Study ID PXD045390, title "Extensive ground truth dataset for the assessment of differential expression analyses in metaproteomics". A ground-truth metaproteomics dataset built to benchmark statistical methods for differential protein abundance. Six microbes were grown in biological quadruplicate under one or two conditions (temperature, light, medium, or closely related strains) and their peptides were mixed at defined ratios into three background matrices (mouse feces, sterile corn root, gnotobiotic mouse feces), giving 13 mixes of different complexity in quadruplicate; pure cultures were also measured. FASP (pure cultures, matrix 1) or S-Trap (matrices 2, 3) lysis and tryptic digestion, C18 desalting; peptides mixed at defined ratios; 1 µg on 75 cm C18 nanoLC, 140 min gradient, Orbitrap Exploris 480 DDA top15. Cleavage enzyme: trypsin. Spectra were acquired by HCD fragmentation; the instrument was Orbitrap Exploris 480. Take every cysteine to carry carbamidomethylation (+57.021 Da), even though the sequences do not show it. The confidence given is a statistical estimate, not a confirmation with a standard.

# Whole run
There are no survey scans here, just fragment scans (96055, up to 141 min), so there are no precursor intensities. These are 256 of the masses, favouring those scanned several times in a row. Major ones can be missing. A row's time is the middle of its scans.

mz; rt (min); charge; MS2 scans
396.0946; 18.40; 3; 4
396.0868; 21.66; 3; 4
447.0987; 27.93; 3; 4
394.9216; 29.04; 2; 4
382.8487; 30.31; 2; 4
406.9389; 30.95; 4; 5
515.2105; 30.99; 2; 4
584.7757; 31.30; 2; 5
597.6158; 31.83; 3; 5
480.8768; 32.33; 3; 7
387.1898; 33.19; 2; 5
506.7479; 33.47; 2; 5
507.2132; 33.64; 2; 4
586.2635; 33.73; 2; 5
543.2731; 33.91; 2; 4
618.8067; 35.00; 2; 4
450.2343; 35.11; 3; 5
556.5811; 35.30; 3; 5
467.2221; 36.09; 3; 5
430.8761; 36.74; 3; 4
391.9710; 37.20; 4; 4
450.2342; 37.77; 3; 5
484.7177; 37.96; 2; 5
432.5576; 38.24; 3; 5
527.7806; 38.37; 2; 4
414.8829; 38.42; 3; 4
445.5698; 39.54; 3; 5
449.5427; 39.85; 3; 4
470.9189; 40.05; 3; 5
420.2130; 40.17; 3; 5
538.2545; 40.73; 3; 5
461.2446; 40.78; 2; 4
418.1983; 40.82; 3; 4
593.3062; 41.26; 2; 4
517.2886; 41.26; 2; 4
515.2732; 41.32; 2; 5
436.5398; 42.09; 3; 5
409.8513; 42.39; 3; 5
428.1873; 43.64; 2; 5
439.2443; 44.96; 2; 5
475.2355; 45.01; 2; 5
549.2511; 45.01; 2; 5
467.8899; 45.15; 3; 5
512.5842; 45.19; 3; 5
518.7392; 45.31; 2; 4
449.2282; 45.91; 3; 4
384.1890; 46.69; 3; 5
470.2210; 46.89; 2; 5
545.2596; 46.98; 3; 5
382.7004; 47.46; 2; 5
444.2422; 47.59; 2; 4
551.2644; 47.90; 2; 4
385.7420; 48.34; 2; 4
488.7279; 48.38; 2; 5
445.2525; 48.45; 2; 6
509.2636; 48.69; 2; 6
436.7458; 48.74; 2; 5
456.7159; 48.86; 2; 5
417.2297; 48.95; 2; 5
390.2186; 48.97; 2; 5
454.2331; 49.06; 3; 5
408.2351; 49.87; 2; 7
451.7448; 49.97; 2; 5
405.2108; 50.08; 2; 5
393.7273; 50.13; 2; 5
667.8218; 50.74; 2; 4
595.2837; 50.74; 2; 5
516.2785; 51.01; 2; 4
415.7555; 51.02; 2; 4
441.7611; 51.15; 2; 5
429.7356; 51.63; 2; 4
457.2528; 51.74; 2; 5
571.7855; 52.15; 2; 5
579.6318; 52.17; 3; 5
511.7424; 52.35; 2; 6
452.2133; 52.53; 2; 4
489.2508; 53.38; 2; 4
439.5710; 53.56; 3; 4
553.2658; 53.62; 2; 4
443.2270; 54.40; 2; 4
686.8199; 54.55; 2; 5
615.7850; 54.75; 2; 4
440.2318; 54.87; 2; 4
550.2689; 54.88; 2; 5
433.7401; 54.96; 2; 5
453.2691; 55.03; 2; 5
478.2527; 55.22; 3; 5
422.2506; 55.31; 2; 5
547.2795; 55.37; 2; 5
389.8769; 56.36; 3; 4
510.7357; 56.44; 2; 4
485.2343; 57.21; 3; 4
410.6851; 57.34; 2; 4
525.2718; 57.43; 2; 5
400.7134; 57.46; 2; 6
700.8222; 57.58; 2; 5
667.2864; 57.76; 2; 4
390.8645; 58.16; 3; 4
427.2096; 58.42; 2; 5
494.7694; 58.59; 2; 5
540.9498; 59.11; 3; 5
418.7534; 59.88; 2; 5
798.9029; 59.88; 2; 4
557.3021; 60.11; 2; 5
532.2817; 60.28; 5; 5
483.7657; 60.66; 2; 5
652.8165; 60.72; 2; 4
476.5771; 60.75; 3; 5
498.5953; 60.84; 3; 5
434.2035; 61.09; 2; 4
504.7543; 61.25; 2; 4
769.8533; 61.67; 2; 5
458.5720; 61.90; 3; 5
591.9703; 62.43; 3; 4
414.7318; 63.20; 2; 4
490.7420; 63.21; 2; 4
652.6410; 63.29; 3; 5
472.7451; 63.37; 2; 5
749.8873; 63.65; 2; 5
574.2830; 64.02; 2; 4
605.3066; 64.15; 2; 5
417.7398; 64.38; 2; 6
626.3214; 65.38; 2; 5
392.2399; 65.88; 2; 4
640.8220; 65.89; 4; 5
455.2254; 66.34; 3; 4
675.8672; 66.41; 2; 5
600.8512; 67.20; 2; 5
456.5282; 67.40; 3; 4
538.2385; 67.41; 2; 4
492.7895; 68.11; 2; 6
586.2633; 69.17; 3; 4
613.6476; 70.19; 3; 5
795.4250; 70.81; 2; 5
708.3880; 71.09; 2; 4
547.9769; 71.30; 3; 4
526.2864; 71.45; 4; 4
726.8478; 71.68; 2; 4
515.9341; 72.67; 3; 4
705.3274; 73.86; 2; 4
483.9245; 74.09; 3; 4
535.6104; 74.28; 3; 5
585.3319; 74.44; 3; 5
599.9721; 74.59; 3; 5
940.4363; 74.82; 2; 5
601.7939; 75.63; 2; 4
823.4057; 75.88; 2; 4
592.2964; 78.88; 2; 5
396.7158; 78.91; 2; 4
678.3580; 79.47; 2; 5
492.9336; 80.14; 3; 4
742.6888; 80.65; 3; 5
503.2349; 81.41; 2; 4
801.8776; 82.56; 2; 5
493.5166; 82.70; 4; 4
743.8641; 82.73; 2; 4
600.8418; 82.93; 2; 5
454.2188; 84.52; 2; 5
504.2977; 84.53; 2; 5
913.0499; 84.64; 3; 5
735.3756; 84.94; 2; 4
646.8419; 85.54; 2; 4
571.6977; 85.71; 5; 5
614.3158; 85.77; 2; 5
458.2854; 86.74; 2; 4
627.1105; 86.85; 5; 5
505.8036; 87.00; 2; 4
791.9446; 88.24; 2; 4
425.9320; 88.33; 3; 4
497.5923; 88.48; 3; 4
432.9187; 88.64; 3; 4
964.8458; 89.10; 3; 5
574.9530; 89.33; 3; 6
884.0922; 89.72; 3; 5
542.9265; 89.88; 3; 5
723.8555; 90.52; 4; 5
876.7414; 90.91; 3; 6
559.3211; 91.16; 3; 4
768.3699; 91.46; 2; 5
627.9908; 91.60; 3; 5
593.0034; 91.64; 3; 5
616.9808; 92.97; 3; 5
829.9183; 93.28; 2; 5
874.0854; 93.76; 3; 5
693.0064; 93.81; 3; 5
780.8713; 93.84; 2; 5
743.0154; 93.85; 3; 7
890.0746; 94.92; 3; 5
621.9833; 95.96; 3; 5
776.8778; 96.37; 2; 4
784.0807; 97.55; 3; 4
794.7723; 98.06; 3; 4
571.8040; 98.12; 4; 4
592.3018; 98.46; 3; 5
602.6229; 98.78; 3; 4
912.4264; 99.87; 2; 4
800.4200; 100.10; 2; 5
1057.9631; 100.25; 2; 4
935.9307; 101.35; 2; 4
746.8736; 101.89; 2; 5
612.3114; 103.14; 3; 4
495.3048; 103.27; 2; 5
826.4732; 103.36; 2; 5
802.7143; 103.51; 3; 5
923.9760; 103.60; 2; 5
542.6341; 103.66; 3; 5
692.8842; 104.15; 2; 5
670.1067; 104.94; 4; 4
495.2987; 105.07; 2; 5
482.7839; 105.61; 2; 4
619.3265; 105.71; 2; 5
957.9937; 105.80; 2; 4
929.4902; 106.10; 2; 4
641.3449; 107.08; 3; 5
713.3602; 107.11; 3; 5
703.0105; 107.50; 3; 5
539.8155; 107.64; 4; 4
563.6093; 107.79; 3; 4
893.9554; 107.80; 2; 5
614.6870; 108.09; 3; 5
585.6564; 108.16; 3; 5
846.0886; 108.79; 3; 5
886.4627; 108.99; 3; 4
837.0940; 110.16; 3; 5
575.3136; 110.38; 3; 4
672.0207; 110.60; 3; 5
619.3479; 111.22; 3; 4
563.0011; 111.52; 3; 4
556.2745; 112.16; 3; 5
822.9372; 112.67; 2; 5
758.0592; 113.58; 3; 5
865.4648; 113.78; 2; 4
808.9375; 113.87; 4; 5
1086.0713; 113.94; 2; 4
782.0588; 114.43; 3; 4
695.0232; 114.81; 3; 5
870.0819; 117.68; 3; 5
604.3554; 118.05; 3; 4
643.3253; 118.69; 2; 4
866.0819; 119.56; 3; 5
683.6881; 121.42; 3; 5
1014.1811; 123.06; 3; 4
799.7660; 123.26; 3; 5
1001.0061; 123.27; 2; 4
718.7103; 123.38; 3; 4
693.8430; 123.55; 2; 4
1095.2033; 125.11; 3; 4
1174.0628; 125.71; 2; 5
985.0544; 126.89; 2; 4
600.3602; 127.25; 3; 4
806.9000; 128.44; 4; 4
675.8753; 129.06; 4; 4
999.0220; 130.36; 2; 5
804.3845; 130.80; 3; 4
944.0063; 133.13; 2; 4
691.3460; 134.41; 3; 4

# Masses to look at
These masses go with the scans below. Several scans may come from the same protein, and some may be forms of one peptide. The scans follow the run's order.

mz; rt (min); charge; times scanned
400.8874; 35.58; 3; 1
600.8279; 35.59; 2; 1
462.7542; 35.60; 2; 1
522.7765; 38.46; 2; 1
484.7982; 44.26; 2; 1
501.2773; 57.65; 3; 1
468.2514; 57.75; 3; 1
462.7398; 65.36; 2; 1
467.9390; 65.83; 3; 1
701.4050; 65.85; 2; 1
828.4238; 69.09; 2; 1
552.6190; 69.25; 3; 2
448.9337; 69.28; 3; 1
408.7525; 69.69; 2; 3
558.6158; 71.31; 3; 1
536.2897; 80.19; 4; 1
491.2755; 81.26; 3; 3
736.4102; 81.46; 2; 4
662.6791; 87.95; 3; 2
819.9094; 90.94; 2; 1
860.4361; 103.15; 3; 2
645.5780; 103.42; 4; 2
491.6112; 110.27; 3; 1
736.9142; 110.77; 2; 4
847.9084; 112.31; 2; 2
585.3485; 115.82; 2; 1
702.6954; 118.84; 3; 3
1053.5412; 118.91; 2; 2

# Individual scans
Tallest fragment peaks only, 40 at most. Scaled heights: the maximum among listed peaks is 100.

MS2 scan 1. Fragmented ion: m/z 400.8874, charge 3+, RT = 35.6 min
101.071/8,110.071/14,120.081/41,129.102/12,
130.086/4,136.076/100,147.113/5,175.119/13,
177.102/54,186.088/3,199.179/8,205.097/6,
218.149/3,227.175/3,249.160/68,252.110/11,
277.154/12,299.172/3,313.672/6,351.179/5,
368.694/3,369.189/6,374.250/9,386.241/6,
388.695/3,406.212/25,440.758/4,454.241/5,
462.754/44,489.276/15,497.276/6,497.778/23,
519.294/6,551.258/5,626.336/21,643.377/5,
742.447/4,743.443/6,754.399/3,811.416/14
Likeliest peptide: YIIGQHDAKR
Conf.: 0.99
Peaks accounted for: 175.119 = y1 | 374.250 = y3 | 489.276 = y4 | 626.336 = y5 | 313.672 = y5++ | 754.399 = y6 | 811.416 = y7 | 406.212 = y7++ | 462.754 = y8++ | 519.294 = y9++ | 277.154 = b2 | 368.694 = y6-H2O++ | 369.189 = y6-NH3++ | 454.241 = y8-NH3++ | 249.160 = a2 | 186.088 = int(GQ) | 199.179 = int(II-CO) | 227.175 = int(II) | 299.172 = int(IGQ) | 101.071 = Q immonium | 110.071 = H immonium | 136.076 = Y immonium

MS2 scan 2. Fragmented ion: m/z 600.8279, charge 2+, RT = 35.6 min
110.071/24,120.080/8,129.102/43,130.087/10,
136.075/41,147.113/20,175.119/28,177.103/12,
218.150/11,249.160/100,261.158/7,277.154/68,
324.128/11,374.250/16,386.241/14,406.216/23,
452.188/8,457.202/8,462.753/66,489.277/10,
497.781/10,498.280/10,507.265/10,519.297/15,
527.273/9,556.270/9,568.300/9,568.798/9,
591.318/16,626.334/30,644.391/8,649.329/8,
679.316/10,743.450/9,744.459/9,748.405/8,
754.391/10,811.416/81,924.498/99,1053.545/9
The same neutral mass as scan 1, at another charge and at about the same time. Recurring here: scan 1's y3, y4, y5, y6, y7, y7++, y8++ and y9++.
Likeliest peptide: YIIGQHDAKR
Conf.: 0.99
Peaks accounted for: 175.119 = y1 | 374.250 = y3 | 489.277 = y4 | 626.334 = y5 | 754.391 = y6 | 811.416 = y7 | 406.216 = y7++ | 924.498 = y8 | 462.753 = y8++ | 519.297 = y9++ | 277.154 = b2 | 249.160 = a2 | 324.128 = int(HDA) | 452.188 = int(QHDA) | 110.071 = H immonium | 136.075 = Y immonium

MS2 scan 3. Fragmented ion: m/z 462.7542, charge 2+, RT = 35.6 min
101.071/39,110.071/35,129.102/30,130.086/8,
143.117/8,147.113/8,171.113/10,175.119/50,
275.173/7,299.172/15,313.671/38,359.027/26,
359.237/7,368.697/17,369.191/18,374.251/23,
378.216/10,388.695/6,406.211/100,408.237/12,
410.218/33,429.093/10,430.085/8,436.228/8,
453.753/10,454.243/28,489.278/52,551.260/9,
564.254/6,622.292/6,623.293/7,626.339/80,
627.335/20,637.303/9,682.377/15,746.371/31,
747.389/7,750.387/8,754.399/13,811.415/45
Against scan 1, this peptide measures about 276.15 Da lighter. Shared peaks include that scan's y1, y3, y4, y5, y5++, y6, y7 and y7++.
Likeliest peptide: IGQHDAKR
Conf.: 0.99
Peaks accounted for: 175.119 = y1 | 374.251 = y3 | 489.278 = y4 | 626.339 = y5 | 313.671 = y5++ | 754.399 = y6 | 811.415 = y7 | 406.211 = y7++ | 171.113 = b2 | 299.172 = b3 | 436.228 = b4 | 551.260 = b5 | 622.292 = b6 | 750.387 = b7 | 368.697 = y6-H2O++ | 369.191 = y6-NH3++ | 143.117 = a2 | 408.237 = a4 | 453.753 = p-H2O++ | 454.243 = p-NH3++ | 101.071 = Q immonium | 110.071 = H immonium

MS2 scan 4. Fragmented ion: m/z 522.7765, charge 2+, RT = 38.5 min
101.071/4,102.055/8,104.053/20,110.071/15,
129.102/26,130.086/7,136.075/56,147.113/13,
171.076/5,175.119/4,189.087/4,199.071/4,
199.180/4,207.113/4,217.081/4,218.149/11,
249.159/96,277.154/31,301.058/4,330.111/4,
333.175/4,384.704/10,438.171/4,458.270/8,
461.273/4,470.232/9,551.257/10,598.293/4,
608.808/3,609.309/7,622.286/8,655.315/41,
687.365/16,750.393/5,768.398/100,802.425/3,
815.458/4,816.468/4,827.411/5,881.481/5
Relative to scan 1, the neutral mass is about 156.10 Da lighter. Recurring here: that scan's b2. Shifted by that mass: that scan's y3 to 218.149 (y2 here), y4 to 333.175 (y3 here), y5 to 470.232 (y4 here), y6 to 598.293 (y5 here), y7 to 655.315 (y6 here).
Likeliest peptide: YIIGQHDAK
Conf.: 0.99
Peaks accounted for: 147.113 = y1 | 218.149 = y2 | 333.175 = y3 | 470.232 = y4 | 598.293 = y5 | 655.315 = y6 | 768.398 = y7 | 384.704 = y7++ | 881.481 = y8 | 277.154 = b2 | 129.102 = y1-H2O | 130.086 = y1-NH3 | 750.393 = y7-H2O | 249.159 = a2 | 438.171 = int(GQHD) | 101.071 = Q immonium | 110.071 = H immonium | 136.075 = Y immonium

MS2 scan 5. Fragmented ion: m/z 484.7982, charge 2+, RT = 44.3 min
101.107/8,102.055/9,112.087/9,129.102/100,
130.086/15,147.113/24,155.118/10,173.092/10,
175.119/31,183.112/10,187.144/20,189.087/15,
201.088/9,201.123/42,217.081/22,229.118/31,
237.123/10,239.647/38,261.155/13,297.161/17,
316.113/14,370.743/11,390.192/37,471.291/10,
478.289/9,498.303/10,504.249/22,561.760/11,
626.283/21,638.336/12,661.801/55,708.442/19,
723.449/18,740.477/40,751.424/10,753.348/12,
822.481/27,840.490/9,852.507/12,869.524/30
Likeliest peptide: VELRPLNK
Conf.: 0.98
Peaks accounted for: 147.113 = y1 | 261.155 = y2 | 471.291 = y4 | 740.477 = y6 | 370.743 = y6++ | 869.524 = y7 | 229.118 = b2 | 498.303 = b4 | 708.442 = b6 | 822.481 = b7 | 129.102 = y1-H2O | 130.086 = y1-NH3 | 723.449 = y6-NH3 | 201.123 = a2 | 101.107 = K immonium | 102.055 = E immonium | 112.087 = R-NH3 immonium

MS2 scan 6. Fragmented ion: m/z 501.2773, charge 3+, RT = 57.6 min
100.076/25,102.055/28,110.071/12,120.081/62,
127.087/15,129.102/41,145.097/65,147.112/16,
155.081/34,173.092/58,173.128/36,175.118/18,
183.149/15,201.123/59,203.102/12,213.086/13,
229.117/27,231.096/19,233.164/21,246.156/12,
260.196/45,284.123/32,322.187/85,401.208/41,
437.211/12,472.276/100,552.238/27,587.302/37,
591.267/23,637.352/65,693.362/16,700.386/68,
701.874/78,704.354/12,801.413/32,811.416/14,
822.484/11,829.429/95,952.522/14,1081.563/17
Compared with scan 5, this peptide measures about 533.23 Da heavier. Recurring here: scan 5's b2 and b7. Moved by the same mass, divided by the ion's charge: scan 5's y6++ to 637.352 (y10++ here).
Likeliest peptide: VELRPLNKDDFR
Conf.: 0.99
Peaks accounted for: 175.118 = y1 | 322.187 = y2 | 437.211 = y3 | 552.238 = y4 | 637.352 = y10++ | 701.874 = y11++ | 229.117 = b2 | 822.484 = b7 | 693.362 = y11-NH3++ | 201.123 = a2 | 102.055 = E immonium | 120.081 = F immonium
Likely interfering peptide: ATELDPDLK, 2+, precursor 501.26. Ions: 147.112 = y1 | 173.092 = b2 | 260.196 = y2 | 472.276 = y4 | 587.302 = y5 | 700.386 = y6 | 829.429 = y7

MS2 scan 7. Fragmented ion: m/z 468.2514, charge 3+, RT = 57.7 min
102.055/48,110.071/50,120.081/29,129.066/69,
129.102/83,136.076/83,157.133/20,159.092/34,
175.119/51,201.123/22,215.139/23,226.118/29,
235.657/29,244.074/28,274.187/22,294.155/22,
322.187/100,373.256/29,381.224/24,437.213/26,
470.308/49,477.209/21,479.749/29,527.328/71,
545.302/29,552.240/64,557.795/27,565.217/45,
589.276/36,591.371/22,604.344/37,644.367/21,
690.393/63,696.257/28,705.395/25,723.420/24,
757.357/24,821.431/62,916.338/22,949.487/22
Relative to scan 6, this peptide measures about 99.08 Da lighter. Shared peaks include that scan's y1, y2, y3 and y4. Moved by the same mass: scan 6's b7 to 723.420 (b6 here).
Likeliest peptide: ELRPLNKDDFR
Conf.: 0.99
Peaks accounted for: 175.119 = y1 | 322.187 = y2 | 437.213 = y3 | 552.240 = y4 | 723.420 = b6 | 381.224 = b3-H2O | 102.055 = a1 | 215.139 = a2 | 120.081 = F immonium

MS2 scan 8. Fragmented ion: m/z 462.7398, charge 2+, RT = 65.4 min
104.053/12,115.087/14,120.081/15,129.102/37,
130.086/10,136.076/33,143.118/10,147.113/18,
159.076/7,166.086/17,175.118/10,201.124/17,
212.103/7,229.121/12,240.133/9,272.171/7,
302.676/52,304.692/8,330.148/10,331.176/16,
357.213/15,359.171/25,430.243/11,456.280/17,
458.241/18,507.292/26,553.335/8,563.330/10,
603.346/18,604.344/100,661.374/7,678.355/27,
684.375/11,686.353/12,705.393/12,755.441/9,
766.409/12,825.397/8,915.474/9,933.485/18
Likeliest peptide: ASYSDLIR
Conf.: 0.90
Peaks accounted for: 175.118 = y1 | 603.346 = y5 | 766.409 = y6 | 159.076 = b2 | 136.076 = Y immonium
Likely interfering peptide: VEKVPMTPGGFVK, 3+, precursor 463.59. Ions: 147.113 = y1 | 357.213 = b3 | 456.280 = b4 | 507.292 = y5 | 553.335 = b5 | 604.344 = y6 | 684.375 = b6 | 705.393 = y7 | 933.485 = y9

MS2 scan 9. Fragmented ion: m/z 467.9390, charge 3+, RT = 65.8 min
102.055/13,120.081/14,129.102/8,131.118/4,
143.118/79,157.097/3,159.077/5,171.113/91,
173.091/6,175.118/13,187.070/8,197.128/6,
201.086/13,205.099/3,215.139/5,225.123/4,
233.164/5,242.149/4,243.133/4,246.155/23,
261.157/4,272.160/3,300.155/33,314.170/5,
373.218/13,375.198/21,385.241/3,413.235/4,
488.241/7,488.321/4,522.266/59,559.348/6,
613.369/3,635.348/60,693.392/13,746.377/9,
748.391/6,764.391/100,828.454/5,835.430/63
Likeliest peptide: RILTETEASLIR
Conf.: 0.90
Peaks accounted for: 175.118 = y1 | 488.321 = y4 | 559.348 = y5 | 613.369 = b5 | 413.235 = b7-H2O++ | 102.055 = E immonium
Likely interfering peptide: VAELFEAR, 2+, precursor 467.75. Ions: 171.113 = b2 | 246.155 = y2 | 300.155 = b3 | 375.198 = y3 | 522.266 = y4 | 635.348 = y5 | 764.391 = y6 | 835.430 = y7

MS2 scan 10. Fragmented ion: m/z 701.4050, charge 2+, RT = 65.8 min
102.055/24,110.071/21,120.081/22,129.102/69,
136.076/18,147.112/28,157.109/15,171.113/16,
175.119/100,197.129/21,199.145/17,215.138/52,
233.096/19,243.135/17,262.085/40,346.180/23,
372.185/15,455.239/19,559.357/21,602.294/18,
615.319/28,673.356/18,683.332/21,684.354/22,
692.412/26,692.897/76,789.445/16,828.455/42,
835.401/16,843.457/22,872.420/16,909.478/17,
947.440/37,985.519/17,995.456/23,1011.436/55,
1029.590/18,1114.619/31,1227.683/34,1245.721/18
Likeliest peptide: RILTETEASLIR
Conf.: 0.90
Peaks accounted for: 175.119 = y1 | 559.357 = y5 | 789.445 = y7 | 1245.721 = y11 | 843.457 = b7 | 1114.619 = b10 | 1227.683 = b11 | 157.109 = y1-H2O | 692.412 = p-H2O++ | 692.897 = p-NH3++ | 102.055 = E immonium

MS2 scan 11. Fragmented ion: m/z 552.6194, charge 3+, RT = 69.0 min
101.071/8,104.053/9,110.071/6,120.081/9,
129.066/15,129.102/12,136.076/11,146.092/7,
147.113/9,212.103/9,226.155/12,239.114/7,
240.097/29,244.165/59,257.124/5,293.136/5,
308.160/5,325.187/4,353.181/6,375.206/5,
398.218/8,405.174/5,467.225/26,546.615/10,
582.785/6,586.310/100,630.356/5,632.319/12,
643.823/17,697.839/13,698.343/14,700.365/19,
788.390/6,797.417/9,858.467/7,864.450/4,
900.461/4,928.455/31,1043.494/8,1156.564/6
Likeliest peptide: QQLDPSLRDEVMPK
Conf.: 0.90
Peaks accounted for: 147.113 = y1 | 244.165 = y2 | 375.206 = y3 | 586.310 = y10++ | 643.823 = y11++ | 700.365 = y12++ | 257.124 = b2 | 129.102 = y1-H2O | 226.155 = y2-H2O | 239.114 = b2-H2O | 240.097 = b2-NH3 | 353.181 = b3-NH3 | 467.225 = b4-H2O | 582.785 = b10-H2O++ | 632.319 = b11-H2O++ | 697.839 = b12-H2O++ | 101.071 = a1 | 546.615 = p-H2O+++ | 698.343 = int(PSLRDE) | 104.053 = M immonium

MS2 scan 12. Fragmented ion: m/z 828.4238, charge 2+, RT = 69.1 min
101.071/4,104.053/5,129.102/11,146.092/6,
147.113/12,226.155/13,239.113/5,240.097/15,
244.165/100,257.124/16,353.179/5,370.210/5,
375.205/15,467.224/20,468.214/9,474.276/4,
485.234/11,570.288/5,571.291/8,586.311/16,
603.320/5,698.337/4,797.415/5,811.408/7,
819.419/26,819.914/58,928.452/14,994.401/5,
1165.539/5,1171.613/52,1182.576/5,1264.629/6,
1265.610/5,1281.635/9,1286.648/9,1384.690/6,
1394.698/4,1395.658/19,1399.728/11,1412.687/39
The same neutral mass as scan 11, at another charge and at about the same time. Shared peaks include that scan's b2, y1, y2, y3 and y10++.
Likeliest peptide: QQLDPSLRDEVMPK
Conf.: 0.99
Peaks accounted for: 147.113 = y1 | 244.165 = y2 | 375.205 = y3 | 474.276 = y4 | 603.320 = y5 | 1171.613 = y10 | 586.311 = y10++ | 1286.648 = y11 | 1399.728 = y12 | 257.124 = b2 | 370.210 = b3 | 485.234 = b4 | 1182.576 = b10 | 1281.635 = b11 | 1412.687 = b12 | 129.102 = y1-H2O | 226.155 = y2-H2O | 239.113 = b2-H2O | 240.097 = b2-NH3 | 353.179 = b3-NH3 | 467.224 = b4-H2O | 468.214 = b4-NH3 | 1165.539 = b10-NH3 | 1264.629 = b11-NH3 | 1395.658 = b12-NH3 | 698.337 = b12-NH3++ | 101.071 = a1 | 1384.690 = a12 | 819.419 = p-H2O++ | 819.914 = p-NH3++ | 104.053 = M immonium

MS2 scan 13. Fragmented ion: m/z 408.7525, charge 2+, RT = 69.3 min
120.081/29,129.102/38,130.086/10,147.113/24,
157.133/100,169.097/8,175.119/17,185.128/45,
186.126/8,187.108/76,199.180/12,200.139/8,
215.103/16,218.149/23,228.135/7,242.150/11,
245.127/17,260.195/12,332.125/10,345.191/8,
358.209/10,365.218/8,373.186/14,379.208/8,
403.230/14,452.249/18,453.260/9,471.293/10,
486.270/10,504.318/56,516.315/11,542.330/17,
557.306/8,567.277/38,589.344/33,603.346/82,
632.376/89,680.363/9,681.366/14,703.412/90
Likeliest peptide: LAGAPFIK
Conf.: 0.98
Peaks accounted for: 147.113 = y1 | 260.195 = y2 | 504.318 = y4 | 632.376 = y6 | 703.412 = y7 | 185.128 = b2 | 242.150 = b3 | 557.306 = b6 | 129.102 = y1-H2O | 130.086 = y1-NH3 | 157.133 = a2 | 169.097 = int(AP) | 245.127 = int(PF) | 358.209 = int(PFI) | 373.186 = int(GAPF) | 120.081 = F immonium
Likely interfering peptide: GKLTAALDSFAK, 3+, precursor 407.90. Ions: 218.149 = y2 | 365.218 = y3 | 452.249 = y4 | 471.293 = b5 | 542.330 = b6 | 567.277 = y5 | 680.363 = y6

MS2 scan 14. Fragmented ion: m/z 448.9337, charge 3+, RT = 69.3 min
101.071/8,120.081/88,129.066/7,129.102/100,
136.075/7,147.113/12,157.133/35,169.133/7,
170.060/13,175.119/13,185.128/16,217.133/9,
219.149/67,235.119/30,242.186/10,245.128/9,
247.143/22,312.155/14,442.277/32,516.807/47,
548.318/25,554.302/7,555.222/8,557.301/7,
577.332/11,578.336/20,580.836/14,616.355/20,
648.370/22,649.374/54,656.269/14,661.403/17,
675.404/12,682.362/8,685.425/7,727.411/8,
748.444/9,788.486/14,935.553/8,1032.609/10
Relative to scan 13, this peptide measures about 528.29 Da heavier. Shared peaks include that scan's b2 and y1. Shifted by that mass: that scan's y2 to 788.486 (y7 here), y4 to 1032.609 (y9 here).
Likeliest peptide: LAGAPFIKVEATK
Conf.: 0.99
Peaks accounted for: 147.113 = y1 | 675.404 = y6 | 788.486 = y7 | 935.553 = y8 | 1032.609 = y9 | 516.807 = y9++ | 580.836 = y11++ | 616.355 = y12++ | 185.128 = b2 | 129.102 = y1-H2O | 157.133 = a2 | 120.081 = F immonium

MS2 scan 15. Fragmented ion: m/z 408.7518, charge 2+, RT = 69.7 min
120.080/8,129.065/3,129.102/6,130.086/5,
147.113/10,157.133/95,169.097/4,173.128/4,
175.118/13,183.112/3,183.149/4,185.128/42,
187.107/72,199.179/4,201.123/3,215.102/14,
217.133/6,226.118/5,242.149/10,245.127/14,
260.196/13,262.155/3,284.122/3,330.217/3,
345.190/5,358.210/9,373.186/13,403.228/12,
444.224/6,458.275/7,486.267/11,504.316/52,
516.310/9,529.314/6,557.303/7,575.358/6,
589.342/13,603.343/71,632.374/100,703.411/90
Same precursor as scan 13 and at about the same time. Recurring here: that scan's b2, b3, b6, y1, y2, y4, y6 and y7.
Likeliest peptide: LAGAPFIK
Conf.: 0.99
Peaks accounted for: 147.113 = y1 | 260.196 = y2 | 504.316 = y4 | 575.358 = y5 | 632.374 = y6 | 703.411 = y7 | 185.128 = b2 | 242.149 = b3 | 557.303 = b6 | 129.102 = y1-H2O | 130.086 = y1-NH3 | 157.133 = a2 | 529.314 = a6 | 129.065 = int(AG) | 169.097 = int(AP) | 217.133 = int(PF-CO) | 226.118 = int(GAP) | 245.127 = int(PF) | 358.210 = int(PFI) | 373.186 = int(GAPF) | 120.080 = F immonium

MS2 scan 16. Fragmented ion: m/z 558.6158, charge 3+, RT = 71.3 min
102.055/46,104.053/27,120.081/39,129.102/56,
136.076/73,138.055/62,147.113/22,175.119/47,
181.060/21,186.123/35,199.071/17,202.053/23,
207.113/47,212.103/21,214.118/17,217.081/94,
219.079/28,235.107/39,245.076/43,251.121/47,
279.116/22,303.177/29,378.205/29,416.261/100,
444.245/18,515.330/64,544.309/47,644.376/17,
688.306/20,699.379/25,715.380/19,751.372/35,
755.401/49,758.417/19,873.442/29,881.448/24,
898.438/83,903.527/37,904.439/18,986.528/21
Likeliest peptide: DESDKLIDNEVIQR
Conf.: 0.99
Peaks accounted for: 175.119 = y1 | 303.177 = y2 | 416.261 = y3 | 515.330 = y4 | 644.376 = y5 | 758.417 = y6 | 873.442 = y7 | 986.528 = y8 | 715.380 = y12++ | 245.076 = b2 | 688.306 = b6 | 279.116 = b5-H2O++ | 217.081 = a2 | 444.245 = int(SDKL) | 102.055 = E immonium

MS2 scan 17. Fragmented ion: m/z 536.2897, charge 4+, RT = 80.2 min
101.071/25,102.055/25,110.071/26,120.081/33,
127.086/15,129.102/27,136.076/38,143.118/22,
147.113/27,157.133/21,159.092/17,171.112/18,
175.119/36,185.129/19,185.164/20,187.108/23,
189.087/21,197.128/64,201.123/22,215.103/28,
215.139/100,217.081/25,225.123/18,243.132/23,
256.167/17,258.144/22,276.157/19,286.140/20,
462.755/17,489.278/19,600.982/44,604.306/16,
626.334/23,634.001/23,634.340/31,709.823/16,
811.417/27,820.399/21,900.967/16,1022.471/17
Relative to scan 2, this peptide measures about 941.49 Da heavier. Shared peaks include scan 2's y1, y4, y5, y7 and y8++.
Likeliest peptide: EIVSELDRYIIGQHDAKR
Conf.: 0.90
Peaks accounted for: 175.119 = y1 | 489.278 = y4 | 626.334 = y5 | 811.417 = y7 | 462.755 = y8++ | 900.967 = y15++ | 600.982 = y15+++ | 634.001 = y16+++ | 243.132 = b2 | 225.123 = b2-H2O | 102.055 = a1 | 215.139 = a2 | 143.118 = int(IG-CO) | 171.112 = int(IG) | 187.108 = int(VS) | 189.087 = int(SE-CO) | 217.081 = int(SE) | 101.071 = Q immonium | 110.071 = H immonium | 136.076 = Y immonium | 634.340 = y16+++ isotope

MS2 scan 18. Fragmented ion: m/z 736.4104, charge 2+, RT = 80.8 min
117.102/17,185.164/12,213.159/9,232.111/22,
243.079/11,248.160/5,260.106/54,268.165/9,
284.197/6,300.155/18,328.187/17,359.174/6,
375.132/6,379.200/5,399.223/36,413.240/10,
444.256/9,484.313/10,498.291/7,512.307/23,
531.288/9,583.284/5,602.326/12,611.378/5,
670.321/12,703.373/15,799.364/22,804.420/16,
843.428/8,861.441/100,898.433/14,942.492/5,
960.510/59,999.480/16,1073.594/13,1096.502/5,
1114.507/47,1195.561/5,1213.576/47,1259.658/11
Likeliest peptide: VLDALVGTTASPATR
Conf.: 0.99
Peaks accounted for: 444.256 = y4 | 531.288 = y5 | 602.326 = y6 | 703.373 = y7 | 804.420 = y8 | 861.441 = y9 | 960.510 = y10 | 1073.594 = y11 | 1259.658 = y13 | 213.159 = b2 | 328.187 = b3 | 399.223 = b4 | 512.307 = b5 | 611.378 = b6 | 843.428 = y9-H2O | 942.492 = y10-H2O | 185.164 = a2 | 484.313 = a5 | 284.197 = int(ALV) | 300.155 = int(LDA) | 413.240 = int(LDAL)
Likely interfering peptide: VCVDTVESGFMTK, 2+, precursor 736.84. Ions: 248.160 = y2 | 260.106 = b2 | 359.174 = b3 | 379.200 = y3 | 670.321 = y6 | 799.364 = y7 | 898.433 = y8 | 999.480 = y9 | 1114.507 = y10 | 1213.576 = y11

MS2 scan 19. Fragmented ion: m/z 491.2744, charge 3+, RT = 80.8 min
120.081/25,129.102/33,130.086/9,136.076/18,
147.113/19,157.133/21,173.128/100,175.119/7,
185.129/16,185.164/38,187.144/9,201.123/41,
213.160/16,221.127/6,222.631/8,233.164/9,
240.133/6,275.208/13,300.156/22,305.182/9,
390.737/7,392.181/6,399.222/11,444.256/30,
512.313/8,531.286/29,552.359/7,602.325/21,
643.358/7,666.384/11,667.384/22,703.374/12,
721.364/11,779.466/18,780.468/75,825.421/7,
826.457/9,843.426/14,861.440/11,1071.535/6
Same neutral mass as scan 18, at another charge and at about the same time. Shared peaks include that scan's b2, b4, b5, y4, y5, y6, y7 and y9.
Likeliest peptide: VLDALVGTTASPATR
Conf.: 0.99
Peaks accounted for: 175.119 = y1 | 444.256 = y4 | 222.631 = y4++ | 531.286 = y5 | 602.325 = y6 | 703.374 = y7 | 861.440 = y9 | 213.160 = b2 | 399.222 = b4 | 512.313 = b5 | 843.426 = y9-H2O | 185.164 = a2 | 300.156 = int(LDA)

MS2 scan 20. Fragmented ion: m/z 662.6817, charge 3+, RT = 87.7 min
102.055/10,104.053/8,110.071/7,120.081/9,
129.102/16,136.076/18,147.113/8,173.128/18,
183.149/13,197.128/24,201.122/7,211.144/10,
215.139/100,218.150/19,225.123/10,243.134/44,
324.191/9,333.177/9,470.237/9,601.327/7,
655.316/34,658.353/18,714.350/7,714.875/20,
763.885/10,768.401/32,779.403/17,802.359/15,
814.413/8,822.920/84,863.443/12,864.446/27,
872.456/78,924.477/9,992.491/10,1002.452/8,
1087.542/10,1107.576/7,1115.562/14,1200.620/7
Compared with scan 17, this peptide measures about 156.11 Da lighter. The peaks in common include that scan's b2. Moved by the same mass, divided by the ion's charge: that scan's y4 to 333.177 (y3 here), y5 to 470.237 (y4 here), y7 to 655.316 (y6 here), y15++ to 822.920 (y14++ here).
Likeliest peptide: EIVSELDRYIIGQHDAK
Conf.: 0.99
Peaks accounted for: 147.113 = y1 | 218.150 = y2 | 333.177 = y3 | 470.237 = y4 | 655.316 = y6 | 768.401 = y7 | 779.403 = y13++ | 822.920 = y14++ | 872.456 = y15++ | 243.134 = b2 | 129.102 = y1-H2O | 201.122 = y2-NH3 | 814.413 = y14-NH3++ | 863.443 = y15-H2O++ | 225.123 = b2-H2O | 324.191 = b3-H2O | 924.477 = b8-H2O | 1087.542 = b9-H2O | 1200.620 = b10-H2O | 102.055 = a1 | 215.139 = a2 | 110.071 = H immonium | 136.076 = Y immonium

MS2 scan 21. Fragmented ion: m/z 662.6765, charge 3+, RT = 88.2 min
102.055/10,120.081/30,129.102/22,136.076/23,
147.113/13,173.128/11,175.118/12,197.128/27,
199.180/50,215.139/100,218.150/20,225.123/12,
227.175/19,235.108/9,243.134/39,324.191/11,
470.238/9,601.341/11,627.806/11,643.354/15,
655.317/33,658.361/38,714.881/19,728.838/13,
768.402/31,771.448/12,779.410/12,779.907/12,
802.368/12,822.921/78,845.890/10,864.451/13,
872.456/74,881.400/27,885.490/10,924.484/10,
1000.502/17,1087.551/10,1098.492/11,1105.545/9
Same precursor as scan 20 and at about the same time. The peaks in common include scan 20's y1, y2, y4, y6, y7, y13++, y14++ and y15++.
Likeliest peptide: EIVSELDRYIIGQHDAK
Conf.: 0.90
Peaks accounted for: 147.113 = y1 | 218.150 = y2 | 470.238 = y4 | 655.317 = y6 | 768.402 = y7 | 714.881 = y12++ | 779.410 = y13++ | 822.921 = y14++ | 872.456 = y15++ | 243.134 = b2 | 1105.545 = b9 | 129.102 = y1-H2O | 864.451 = y8-NH3 | 225.123 = b2-H2O | 324.191 = b3-H2O | 924.484 = b8-H2O | 1087.551 = b9-H2O | 102.055 = a1 | 215.139 = a2 | 199.180 = int(II-CO) | 227.175 = int(II) | 136.076 = Y immonium | 779.907 = y13++ isotope

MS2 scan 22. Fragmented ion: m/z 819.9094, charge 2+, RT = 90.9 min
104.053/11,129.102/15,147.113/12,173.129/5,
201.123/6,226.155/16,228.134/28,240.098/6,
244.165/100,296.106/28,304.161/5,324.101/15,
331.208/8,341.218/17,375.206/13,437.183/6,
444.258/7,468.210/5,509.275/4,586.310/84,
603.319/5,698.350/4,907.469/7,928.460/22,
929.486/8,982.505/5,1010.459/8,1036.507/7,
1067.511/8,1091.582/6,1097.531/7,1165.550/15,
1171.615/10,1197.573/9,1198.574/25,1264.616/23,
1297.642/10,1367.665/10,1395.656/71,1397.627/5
Relative to scan 12, the neutral mass is about 17.03 Da lighter. Shared peaks include that scan's y1, y2, y3, y5, y10 and y10++. Moved by the same mass: that scan's b2 to 240.098, b4 to 468.210, b10 to 1165.550, b11 to 1264.616, b12 to 1395.656.
Likeliest peptide: [-17.0265]-QQLDPSLRDEVMPK
Conf.: 0.99
Peaks accounted for: 147.113 = y1 | 244.165 = y2 | 375.206 = y3 | 603.319 = y5 | 1171.615 = y10 | 586.310 = y10++ | 240.098 = b2 | 468.210 = b4 | 1036.507 = b9 | 1165.550 = b10 | 1264.616 = b11 | 1395.656 = b12 | 129.102 = y1-H2O | 226.155 = y2-H2O | 1367.665 = a12 | 173.129 = int(SL-CO) | 201.123 = int(SL) | 698.350 = int(PSLRDE) | 104.053 = M immonium
Likely interfering peptide: CYIACEDTSHQAITNFVDGVR, 3+, precursor 819.37. Ions: 324.101 = b2 | 331.208 = y3 | 437.183 = b3 | 907.469 = y8 | 1091.582 = y10

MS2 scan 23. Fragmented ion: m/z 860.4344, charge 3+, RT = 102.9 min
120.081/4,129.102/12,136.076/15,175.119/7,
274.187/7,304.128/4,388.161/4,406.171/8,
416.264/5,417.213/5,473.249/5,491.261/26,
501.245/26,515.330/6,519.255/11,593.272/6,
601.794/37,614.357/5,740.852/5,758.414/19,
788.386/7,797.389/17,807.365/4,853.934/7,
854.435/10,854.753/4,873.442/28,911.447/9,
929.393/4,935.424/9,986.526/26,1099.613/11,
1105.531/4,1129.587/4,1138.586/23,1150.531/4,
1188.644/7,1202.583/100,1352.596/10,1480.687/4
Relative to scan 16, this peptide measures about 905.46 Da heavier. The peaks in common include that scan's y1, y3, y4, y6, y7 and y8. Shifted by that mass: scan 16's b2 to 1150.531 (b10 here).
Likeliest peptide: ASYSDLIRDESDKLIDNEVIQR
Conf.: 0.90
Peaks accounted for: 175.119 = y1 | 416.264 = y3 | 515.330 = y4 | 758.414 = y6 | 873.442 = y7 | 986.526 = y8 | 1099.613 = y9 | 614.357 = y10++ | 1129.587 = y19++ | 1150.531 = b10 | 1352.596 = b12 | 1480.687 = b13 | 740.852 = b13++ | 797.389 = b14++ | 853.934 = b15++ | 911.447 = b16++ | 304.128 = b3-H2O | 788.386 = b14-H2O++ | 854.435 = p-H2O+++ | 854.753 = p-NH3+++ | 136.076 = Y immonium
Likely interfering peptide: GSGFGIPGIQVDGM[+15.9949]DVR, 2+, precursor 860.92. Ions: 274.187 = y2 | 406.171 = b5 | 519.255 = b6 | 593.272 = y5 | 807.365 = y7 | 935.424 = y8 | 1105.531 = y10 | 1202.583 = y11

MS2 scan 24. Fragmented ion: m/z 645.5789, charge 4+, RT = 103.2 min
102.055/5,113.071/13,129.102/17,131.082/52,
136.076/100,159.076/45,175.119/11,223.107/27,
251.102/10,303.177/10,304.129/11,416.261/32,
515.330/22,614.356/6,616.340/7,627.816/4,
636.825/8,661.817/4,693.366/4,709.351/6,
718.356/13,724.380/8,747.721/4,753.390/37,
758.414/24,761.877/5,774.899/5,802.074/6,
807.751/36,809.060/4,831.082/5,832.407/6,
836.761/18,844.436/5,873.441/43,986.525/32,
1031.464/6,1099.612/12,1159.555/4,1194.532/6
Same neutral mass as scan 23, at another charge and at about the same time. Recurring here: scan 23's y1, y3, y4, y6, y7, y8, y9 and y10++.
Likeliest peptide: ASYSDLIRDESDKLIDNEVIQR
Conf.: 0.99
Peaks accounted for: 175.119 = y1 | 303.177 = y2 | 416.261 = y3 | 515.330 = y4 | 758.414 = y6 | 873.441 = y7 | 986.525 = y8 | 1099.612 = y9 | 614.356 = y10++ | 724.380 = y18+++ | 753.390 = y19+++ | 807.751 = y20+++ | 836.761 = y21+++ | 627.816 = y21++++ | 159.076 = b2 | 304.129 = b3-H2O | 131.082 = a2 | 223.107 = int(SY-CO) | 251.102 = int(SY) | 102.055 = E immonium | 136.076 = Y immonium

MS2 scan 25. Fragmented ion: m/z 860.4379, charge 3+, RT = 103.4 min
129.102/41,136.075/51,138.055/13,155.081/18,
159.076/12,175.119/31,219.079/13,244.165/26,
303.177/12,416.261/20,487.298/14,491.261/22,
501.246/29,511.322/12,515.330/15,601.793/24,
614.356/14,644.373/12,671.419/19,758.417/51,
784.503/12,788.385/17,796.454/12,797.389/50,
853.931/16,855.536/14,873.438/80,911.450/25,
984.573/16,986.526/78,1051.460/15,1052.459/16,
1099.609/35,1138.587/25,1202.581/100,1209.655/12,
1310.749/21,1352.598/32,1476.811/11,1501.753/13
Same neutral mass as scan 24, in a different charge state and at about the same time. Recurring here: that scan's y2, y3, y4, y6, y7, y8, y9 and y10++.
Likeliest peptide: ASYSDLIRDESDKLIDNEVIQR
Conf.: 0.99
Peaks accounted for: 175.119 = y1 | 303.177 = y2 | 416.261 = y3 | 515.330 = y4 | 644.373 = y5 | 758.417 = y6 | 873.438 = y7 | 986.526 = y8 | 1099.609 = y9 | 614.356 = y10++ | 159.076 = b2 | 1352.598 = b12 | 797.389 = b14++ | 853.931 = b15++ | 911.450 = b16++ | 788.385 = b14-H2O++ | 136.075 = Y immonium

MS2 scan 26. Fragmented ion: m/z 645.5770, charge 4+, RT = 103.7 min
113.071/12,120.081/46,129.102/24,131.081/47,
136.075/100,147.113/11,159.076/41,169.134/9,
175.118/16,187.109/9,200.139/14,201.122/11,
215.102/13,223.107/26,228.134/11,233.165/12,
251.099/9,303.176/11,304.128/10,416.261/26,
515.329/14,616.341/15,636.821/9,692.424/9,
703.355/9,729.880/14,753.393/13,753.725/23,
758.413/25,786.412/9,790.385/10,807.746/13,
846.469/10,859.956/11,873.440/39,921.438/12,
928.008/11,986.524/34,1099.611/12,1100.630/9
Same neutral mass as scan 23, at another charge. Shared peaks include that scan's y1, y3, y4, y6, y7, y8 and y9.
Likeliest peptide: ASYSDLIRDESDKLIDNEVIQR
Conf.: 0.90
Peaks accounted for: 175.118 = y1 | 303.176 = y2 | 416.261 = y3 | 515.329 = y4 | 758.413 = y6 | 873.440 = y7 | 986.524 = y8 | 1099.611 = y9 | 753.393 = y19+++ | 807.746 = y20+++ | 159.076 = b2 | 304.128 = b3-H2O | 131.081 = a2 | 136.075 = Y immonium | 753.725 = y19+++ isotope

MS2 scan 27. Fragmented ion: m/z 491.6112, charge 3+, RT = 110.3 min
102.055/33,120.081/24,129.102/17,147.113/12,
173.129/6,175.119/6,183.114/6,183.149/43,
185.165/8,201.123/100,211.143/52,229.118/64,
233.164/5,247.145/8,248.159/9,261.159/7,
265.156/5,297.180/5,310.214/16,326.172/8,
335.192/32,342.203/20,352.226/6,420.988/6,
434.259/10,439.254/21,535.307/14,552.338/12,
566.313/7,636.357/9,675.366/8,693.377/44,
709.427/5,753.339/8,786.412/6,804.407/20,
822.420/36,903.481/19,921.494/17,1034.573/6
Likeliest peptide: DLLPLVEGTTVSTK
Conf.: 0.99
Peaks accounted for: 147.113 = y1 | 248.159 = y2 | 335.192 = y3 | 434.259 = y4 | 535.307 = y5 | 636.357 = y6 | 693.377 = y7 | 822.420 = y8 | 921.494 = y9 | 1034.573 = y10 | 566.313 = y11++ | 229.118 = b2 | 342.203 = b3 | 439.254 = b4 | 552.338 = b5 | 129.102 = y1-H2O | 675.366 = y7-H2O | 804.407 = y8-H2O | 903.481 = y9-H2O | 201.123 = a2 | 183.149 = int(LP-CO) | 211.143 = int(LP) | 310.214 = int(PLV) | 102.055 = E immonium

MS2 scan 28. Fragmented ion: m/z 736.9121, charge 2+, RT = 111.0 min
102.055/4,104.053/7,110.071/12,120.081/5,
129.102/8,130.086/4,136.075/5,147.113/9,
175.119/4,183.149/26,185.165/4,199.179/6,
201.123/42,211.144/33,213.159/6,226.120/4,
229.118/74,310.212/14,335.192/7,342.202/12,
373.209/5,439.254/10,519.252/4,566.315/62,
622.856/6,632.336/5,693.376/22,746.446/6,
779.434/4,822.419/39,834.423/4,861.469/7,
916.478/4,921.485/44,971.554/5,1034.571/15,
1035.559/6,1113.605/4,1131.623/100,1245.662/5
Same neutral mass as scan 27, at another charge. Shared peaks include that scan's b4, y1, y3, y7, y8, y9, y10 and y11++.
Likeliest peptide: DLLPLVEGTTVSTK
Conf.: 0.99
Peaks accounted for: 147.113 = y1 | 335.192 = y3 | 693.376 = y7 | 822.419 = y8 | 921.485 = y9 | 1034.571 = y10 | 1131.623 = y11 | 566.315 = y11++ | 622.856 = y12++ | 229.118 = b2 | 342.202 = b3 | 439.254 = b4 | 129.102 = y1-H2O | 130.086 = y1-NH3 | 1113.605 = y11-H2O | 201.123 = a2 | 183.149 = int(LP-CO) | 185.165 = int(LV-CO) | 211.144 = int(LP) | 213.159 = int(LV) | 310.212 = int(PLV) | 102.055 = E immonium

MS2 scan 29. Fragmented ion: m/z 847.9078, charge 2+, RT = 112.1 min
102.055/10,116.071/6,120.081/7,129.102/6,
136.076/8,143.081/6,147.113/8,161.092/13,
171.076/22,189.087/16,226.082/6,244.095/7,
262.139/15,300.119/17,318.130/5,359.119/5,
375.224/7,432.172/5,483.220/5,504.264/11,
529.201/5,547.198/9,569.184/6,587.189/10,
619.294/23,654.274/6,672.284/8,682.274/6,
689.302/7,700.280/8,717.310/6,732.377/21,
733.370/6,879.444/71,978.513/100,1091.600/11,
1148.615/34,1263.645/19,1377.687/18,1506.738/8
Likeliest peptide: STENDGIVFLDEIDK
Conf.: 0.99
Peaks accounted for: 147.113 = y1 | 262.139 = y2 | 375.224 = y3 | 504.264 = y4 | 619.294 = y5 | 732.377 = y6 | 879.444 = y7 | 978.513 = y8 | 1091.600 = y9 | 1148.615 = y10 | 1263.645 = y11 | 1377.687 = y12 | 1506.738 = y13 | 189.087 = b2 | 318.130 = b3 | 432.172 = b4 | 547.198 = b5 | 717.310 = b7 | 129.102 = y1-H2O | 171.076 = b2-H2O | 300.119 = b3-H2O | 587.189 = b6-NH3 | 700.280 = b7-NH3 | 161.092 = a2 | 359.119 = int(END) | 102.055 = E immonium | 120.081 = F immonium

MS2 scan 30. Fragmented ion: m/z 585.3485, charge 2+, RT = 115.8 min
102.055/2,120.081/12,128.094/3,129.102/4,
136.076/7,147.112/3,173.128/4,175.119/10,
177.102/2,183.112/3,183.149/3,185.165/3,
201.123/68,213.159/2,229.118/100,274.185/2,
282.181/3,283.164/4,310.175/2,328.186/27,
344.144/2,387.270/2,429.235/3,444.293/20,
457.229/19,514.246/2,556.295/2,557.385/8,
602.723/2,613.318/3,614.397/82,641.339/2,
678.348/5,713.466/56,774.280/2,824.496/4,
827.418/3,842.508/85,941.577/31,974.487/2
Likeliest peptide: DLVEVGIGLVR
Conf.: 0.99
Peaks accounted for: 175.119 = y1 | 274.185 = y2 | 387.270 = y3 | 444.293 = y4 | 614.397 = y6 | 713.466 = y7 | 842.508 = y8 | 941.577 = y9 | 229.118 = b2 | 328.186 = b3 | 457.229 = b4 | 556.295 = b5 | 613.318 = b6 | 824.496 = y8-H2O | 310.175 = b3-H2O | 201.123 = a2 | 429.235 = a4 | 185.165 = int(LV-CO) | 213.159 = int(LV) | 102.055 = E immonium

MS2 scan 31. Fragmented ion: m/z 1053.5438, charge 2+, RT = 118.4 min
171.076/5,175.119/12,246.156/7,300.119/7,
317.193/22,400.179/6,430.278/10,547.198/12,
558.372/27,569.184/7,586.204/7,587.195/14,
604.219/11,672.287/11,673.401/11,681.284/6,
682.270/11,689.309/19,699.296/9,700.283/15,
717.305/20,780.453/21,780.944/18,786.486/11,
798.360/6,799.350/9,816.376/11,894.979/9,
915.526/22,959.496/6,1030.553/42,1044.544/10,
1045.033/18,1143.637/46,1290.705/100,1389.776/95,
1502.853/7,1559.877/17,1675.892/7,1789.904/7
Relative to scan 29, the neutral mass is about 411.27 Da heavier. Shared peaks include that scan's b5 and b7. Shifted by that mass: that scan's y1 to 558.372 (y5 here), y2 to 673.401 (y6 here), y3 to 786.486 (y7 here), y4 to 915.526 (y8 here), y5 to 1030.553 (y9 here).
Likeliest peptide: STENDGIVFLDEIDKIAAR
Conf.: 0.99
Peaks accounted for: 175.119 = y1 | 246.156 = y2 | 317.193 = y3 | 430.278 = y4 | 558.372 = y5 | 673.401 = y6 | 786.486 = y7 | 915.526 = y8 | 1030.553 = y9 | 1143.637 = y10 | 1290.705 = y11 | 1389.776 = y12 | 1502.853 = y13 | 1559.877 = y14 | 894.979 = y16++ | 959.496 = y17++ | 547.198 = b5 | 604.219 = b6 | 717.305 = b7 | 816.376 = b8 | 171.076 = b2-H2O | 300.119 = b3-H2O | 587.195 = b6-NH3 | 699.296 = b7-H2O | 700.283 = b7-NH3 | 798.360 = b8-H2O | 799.350 = b8-NH3 | 689.309 = a7 | 1044.544 = p-H2O++ | 1045.033 = p-NH3++ | 400.179 = int(NDGI)

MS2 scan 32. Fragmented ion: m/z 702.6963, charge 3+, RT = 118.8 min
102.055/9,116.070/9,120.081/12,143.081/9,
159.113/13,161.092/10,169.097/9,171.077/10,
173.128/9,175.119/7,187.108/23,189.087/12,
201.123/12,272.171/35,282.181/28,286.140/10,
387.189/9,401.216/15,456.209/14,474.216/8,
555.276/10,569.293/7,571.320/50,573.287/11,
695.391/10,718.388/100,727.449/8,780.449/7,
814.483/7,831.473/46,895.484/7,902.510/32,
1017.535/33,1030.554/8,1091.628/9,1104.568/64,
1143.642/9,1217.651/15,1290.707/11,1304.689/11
The same neutral mass as scan 31, at another charge and at about the same time. The peaks in common include scan 31's y1, y9, y10 and y11.
Likeliest peptide: STENDGIVFLDEIDKIAAR
Conf.: 0.90
Peaks accounted for: 175.119 = y1 | 1030.554 = y9 | 1143.642 = y10 | 1290.707 = y11 | 695.391 = y12++ | 780.449 = y14++ | 189.087 = b2 | 171.077 = b2-H2O | 161.092 = a2 | 102.055 = E immonium | 120.081 = F immonium
Likely interfering peptide: VSLSDAIFGLEPR, 2+, precursor 702.38. Ions: 187.108 = b2 | 272.171 = y2 | 401.216 = y3 | 571.320 = y5 | 573.287 = b6 | 718.388 = y6 | 831.473 = y7 | 902.510 = y8 | 1017.535 = y9 | 1104.568 = y10 | 1217.651 = y11 | 1304.689 = y12

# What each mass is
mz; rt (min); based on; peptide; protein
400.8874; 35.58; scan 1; YIIGQHDAKR; hslU
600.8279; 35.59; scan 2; YIIGQHDAKR; hslU
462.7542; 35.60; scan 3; IGQHDAKR; hslU
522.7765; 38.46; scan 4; YIIGQHDAK; hslU
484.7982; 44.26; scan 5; VELRPLNK; hslU
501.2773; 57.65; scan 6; VELRPLNKDDFR; hslU
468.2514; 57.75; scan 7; ELRPLNKDDFR; hslU
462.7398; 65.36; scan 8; ASYSDLIR; hslU
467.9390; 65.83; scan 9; RILTETEASLIR; hslU
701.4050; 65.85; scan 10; RILTETEASLIR; hslU
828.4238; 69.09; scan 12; QQLDPSLRDEVMPK; hslU
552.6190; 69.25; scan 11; QQLDPSLRDEVMPK; hslU
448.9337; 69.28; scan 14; LAGAPFIKVEATK; hslU
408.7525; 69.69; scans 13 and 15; LAGAPFIK; hslU
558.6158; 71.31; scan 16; DESDKLIDNEVIQR; hslU
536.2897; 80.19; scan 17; EIVSELDRYIIGQHDAKR; hslU
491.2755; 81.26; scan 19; VLDALVGTTASPATR; hslU
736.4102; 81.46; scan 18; VLDALVGTTASPATR; hslU
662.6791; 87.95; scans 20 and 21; EIVSELDRYIIGQHDAK; hslU
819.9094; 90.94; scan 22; [-17.0265]-QQLDPSLRDEVMPK; hslU
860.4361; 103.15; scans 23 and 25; ASYSDLIRDESDKLIDNEVIQR; hslU
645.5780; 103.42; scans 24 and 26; ASYSDLIRDESDKLIDNEVIQR; hslU
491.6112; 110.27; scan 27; DLLPLVEGTTVSTK; hslU
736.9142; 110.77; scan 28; DLLPLVEGTTVSTK; hslU
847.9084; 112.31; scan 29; STENDGIVFLDEIDK; hslU
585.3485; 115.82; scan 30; DLVEVGIGLVR; hslU
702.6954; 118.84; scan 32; STENDGIVFLDEIDKIAAR; hslU
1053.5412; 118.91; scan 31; STENDGIVFLDEIDKIAAR; hslU

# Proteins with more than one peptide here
- Scans 1, 2, 3, 4, 5, 6, 7, 8, 9, 10, 11, 12, 13, 14, 15, 16, 17, 18, 19, 20, 21, 22, 23, 24, 25, 26, 27, 28, 29, 30, 31 and 32: 20 peptides of ATP-dependent protease ATPase subunit HslU (hslU, Q1MNB3, Rhizobium johnstonii). These scans cover residues 8-25, 38-51, 73-85, 102-112, 131-145, 212-233, 238-256, 272-285 and 322-345 of its 435 residues.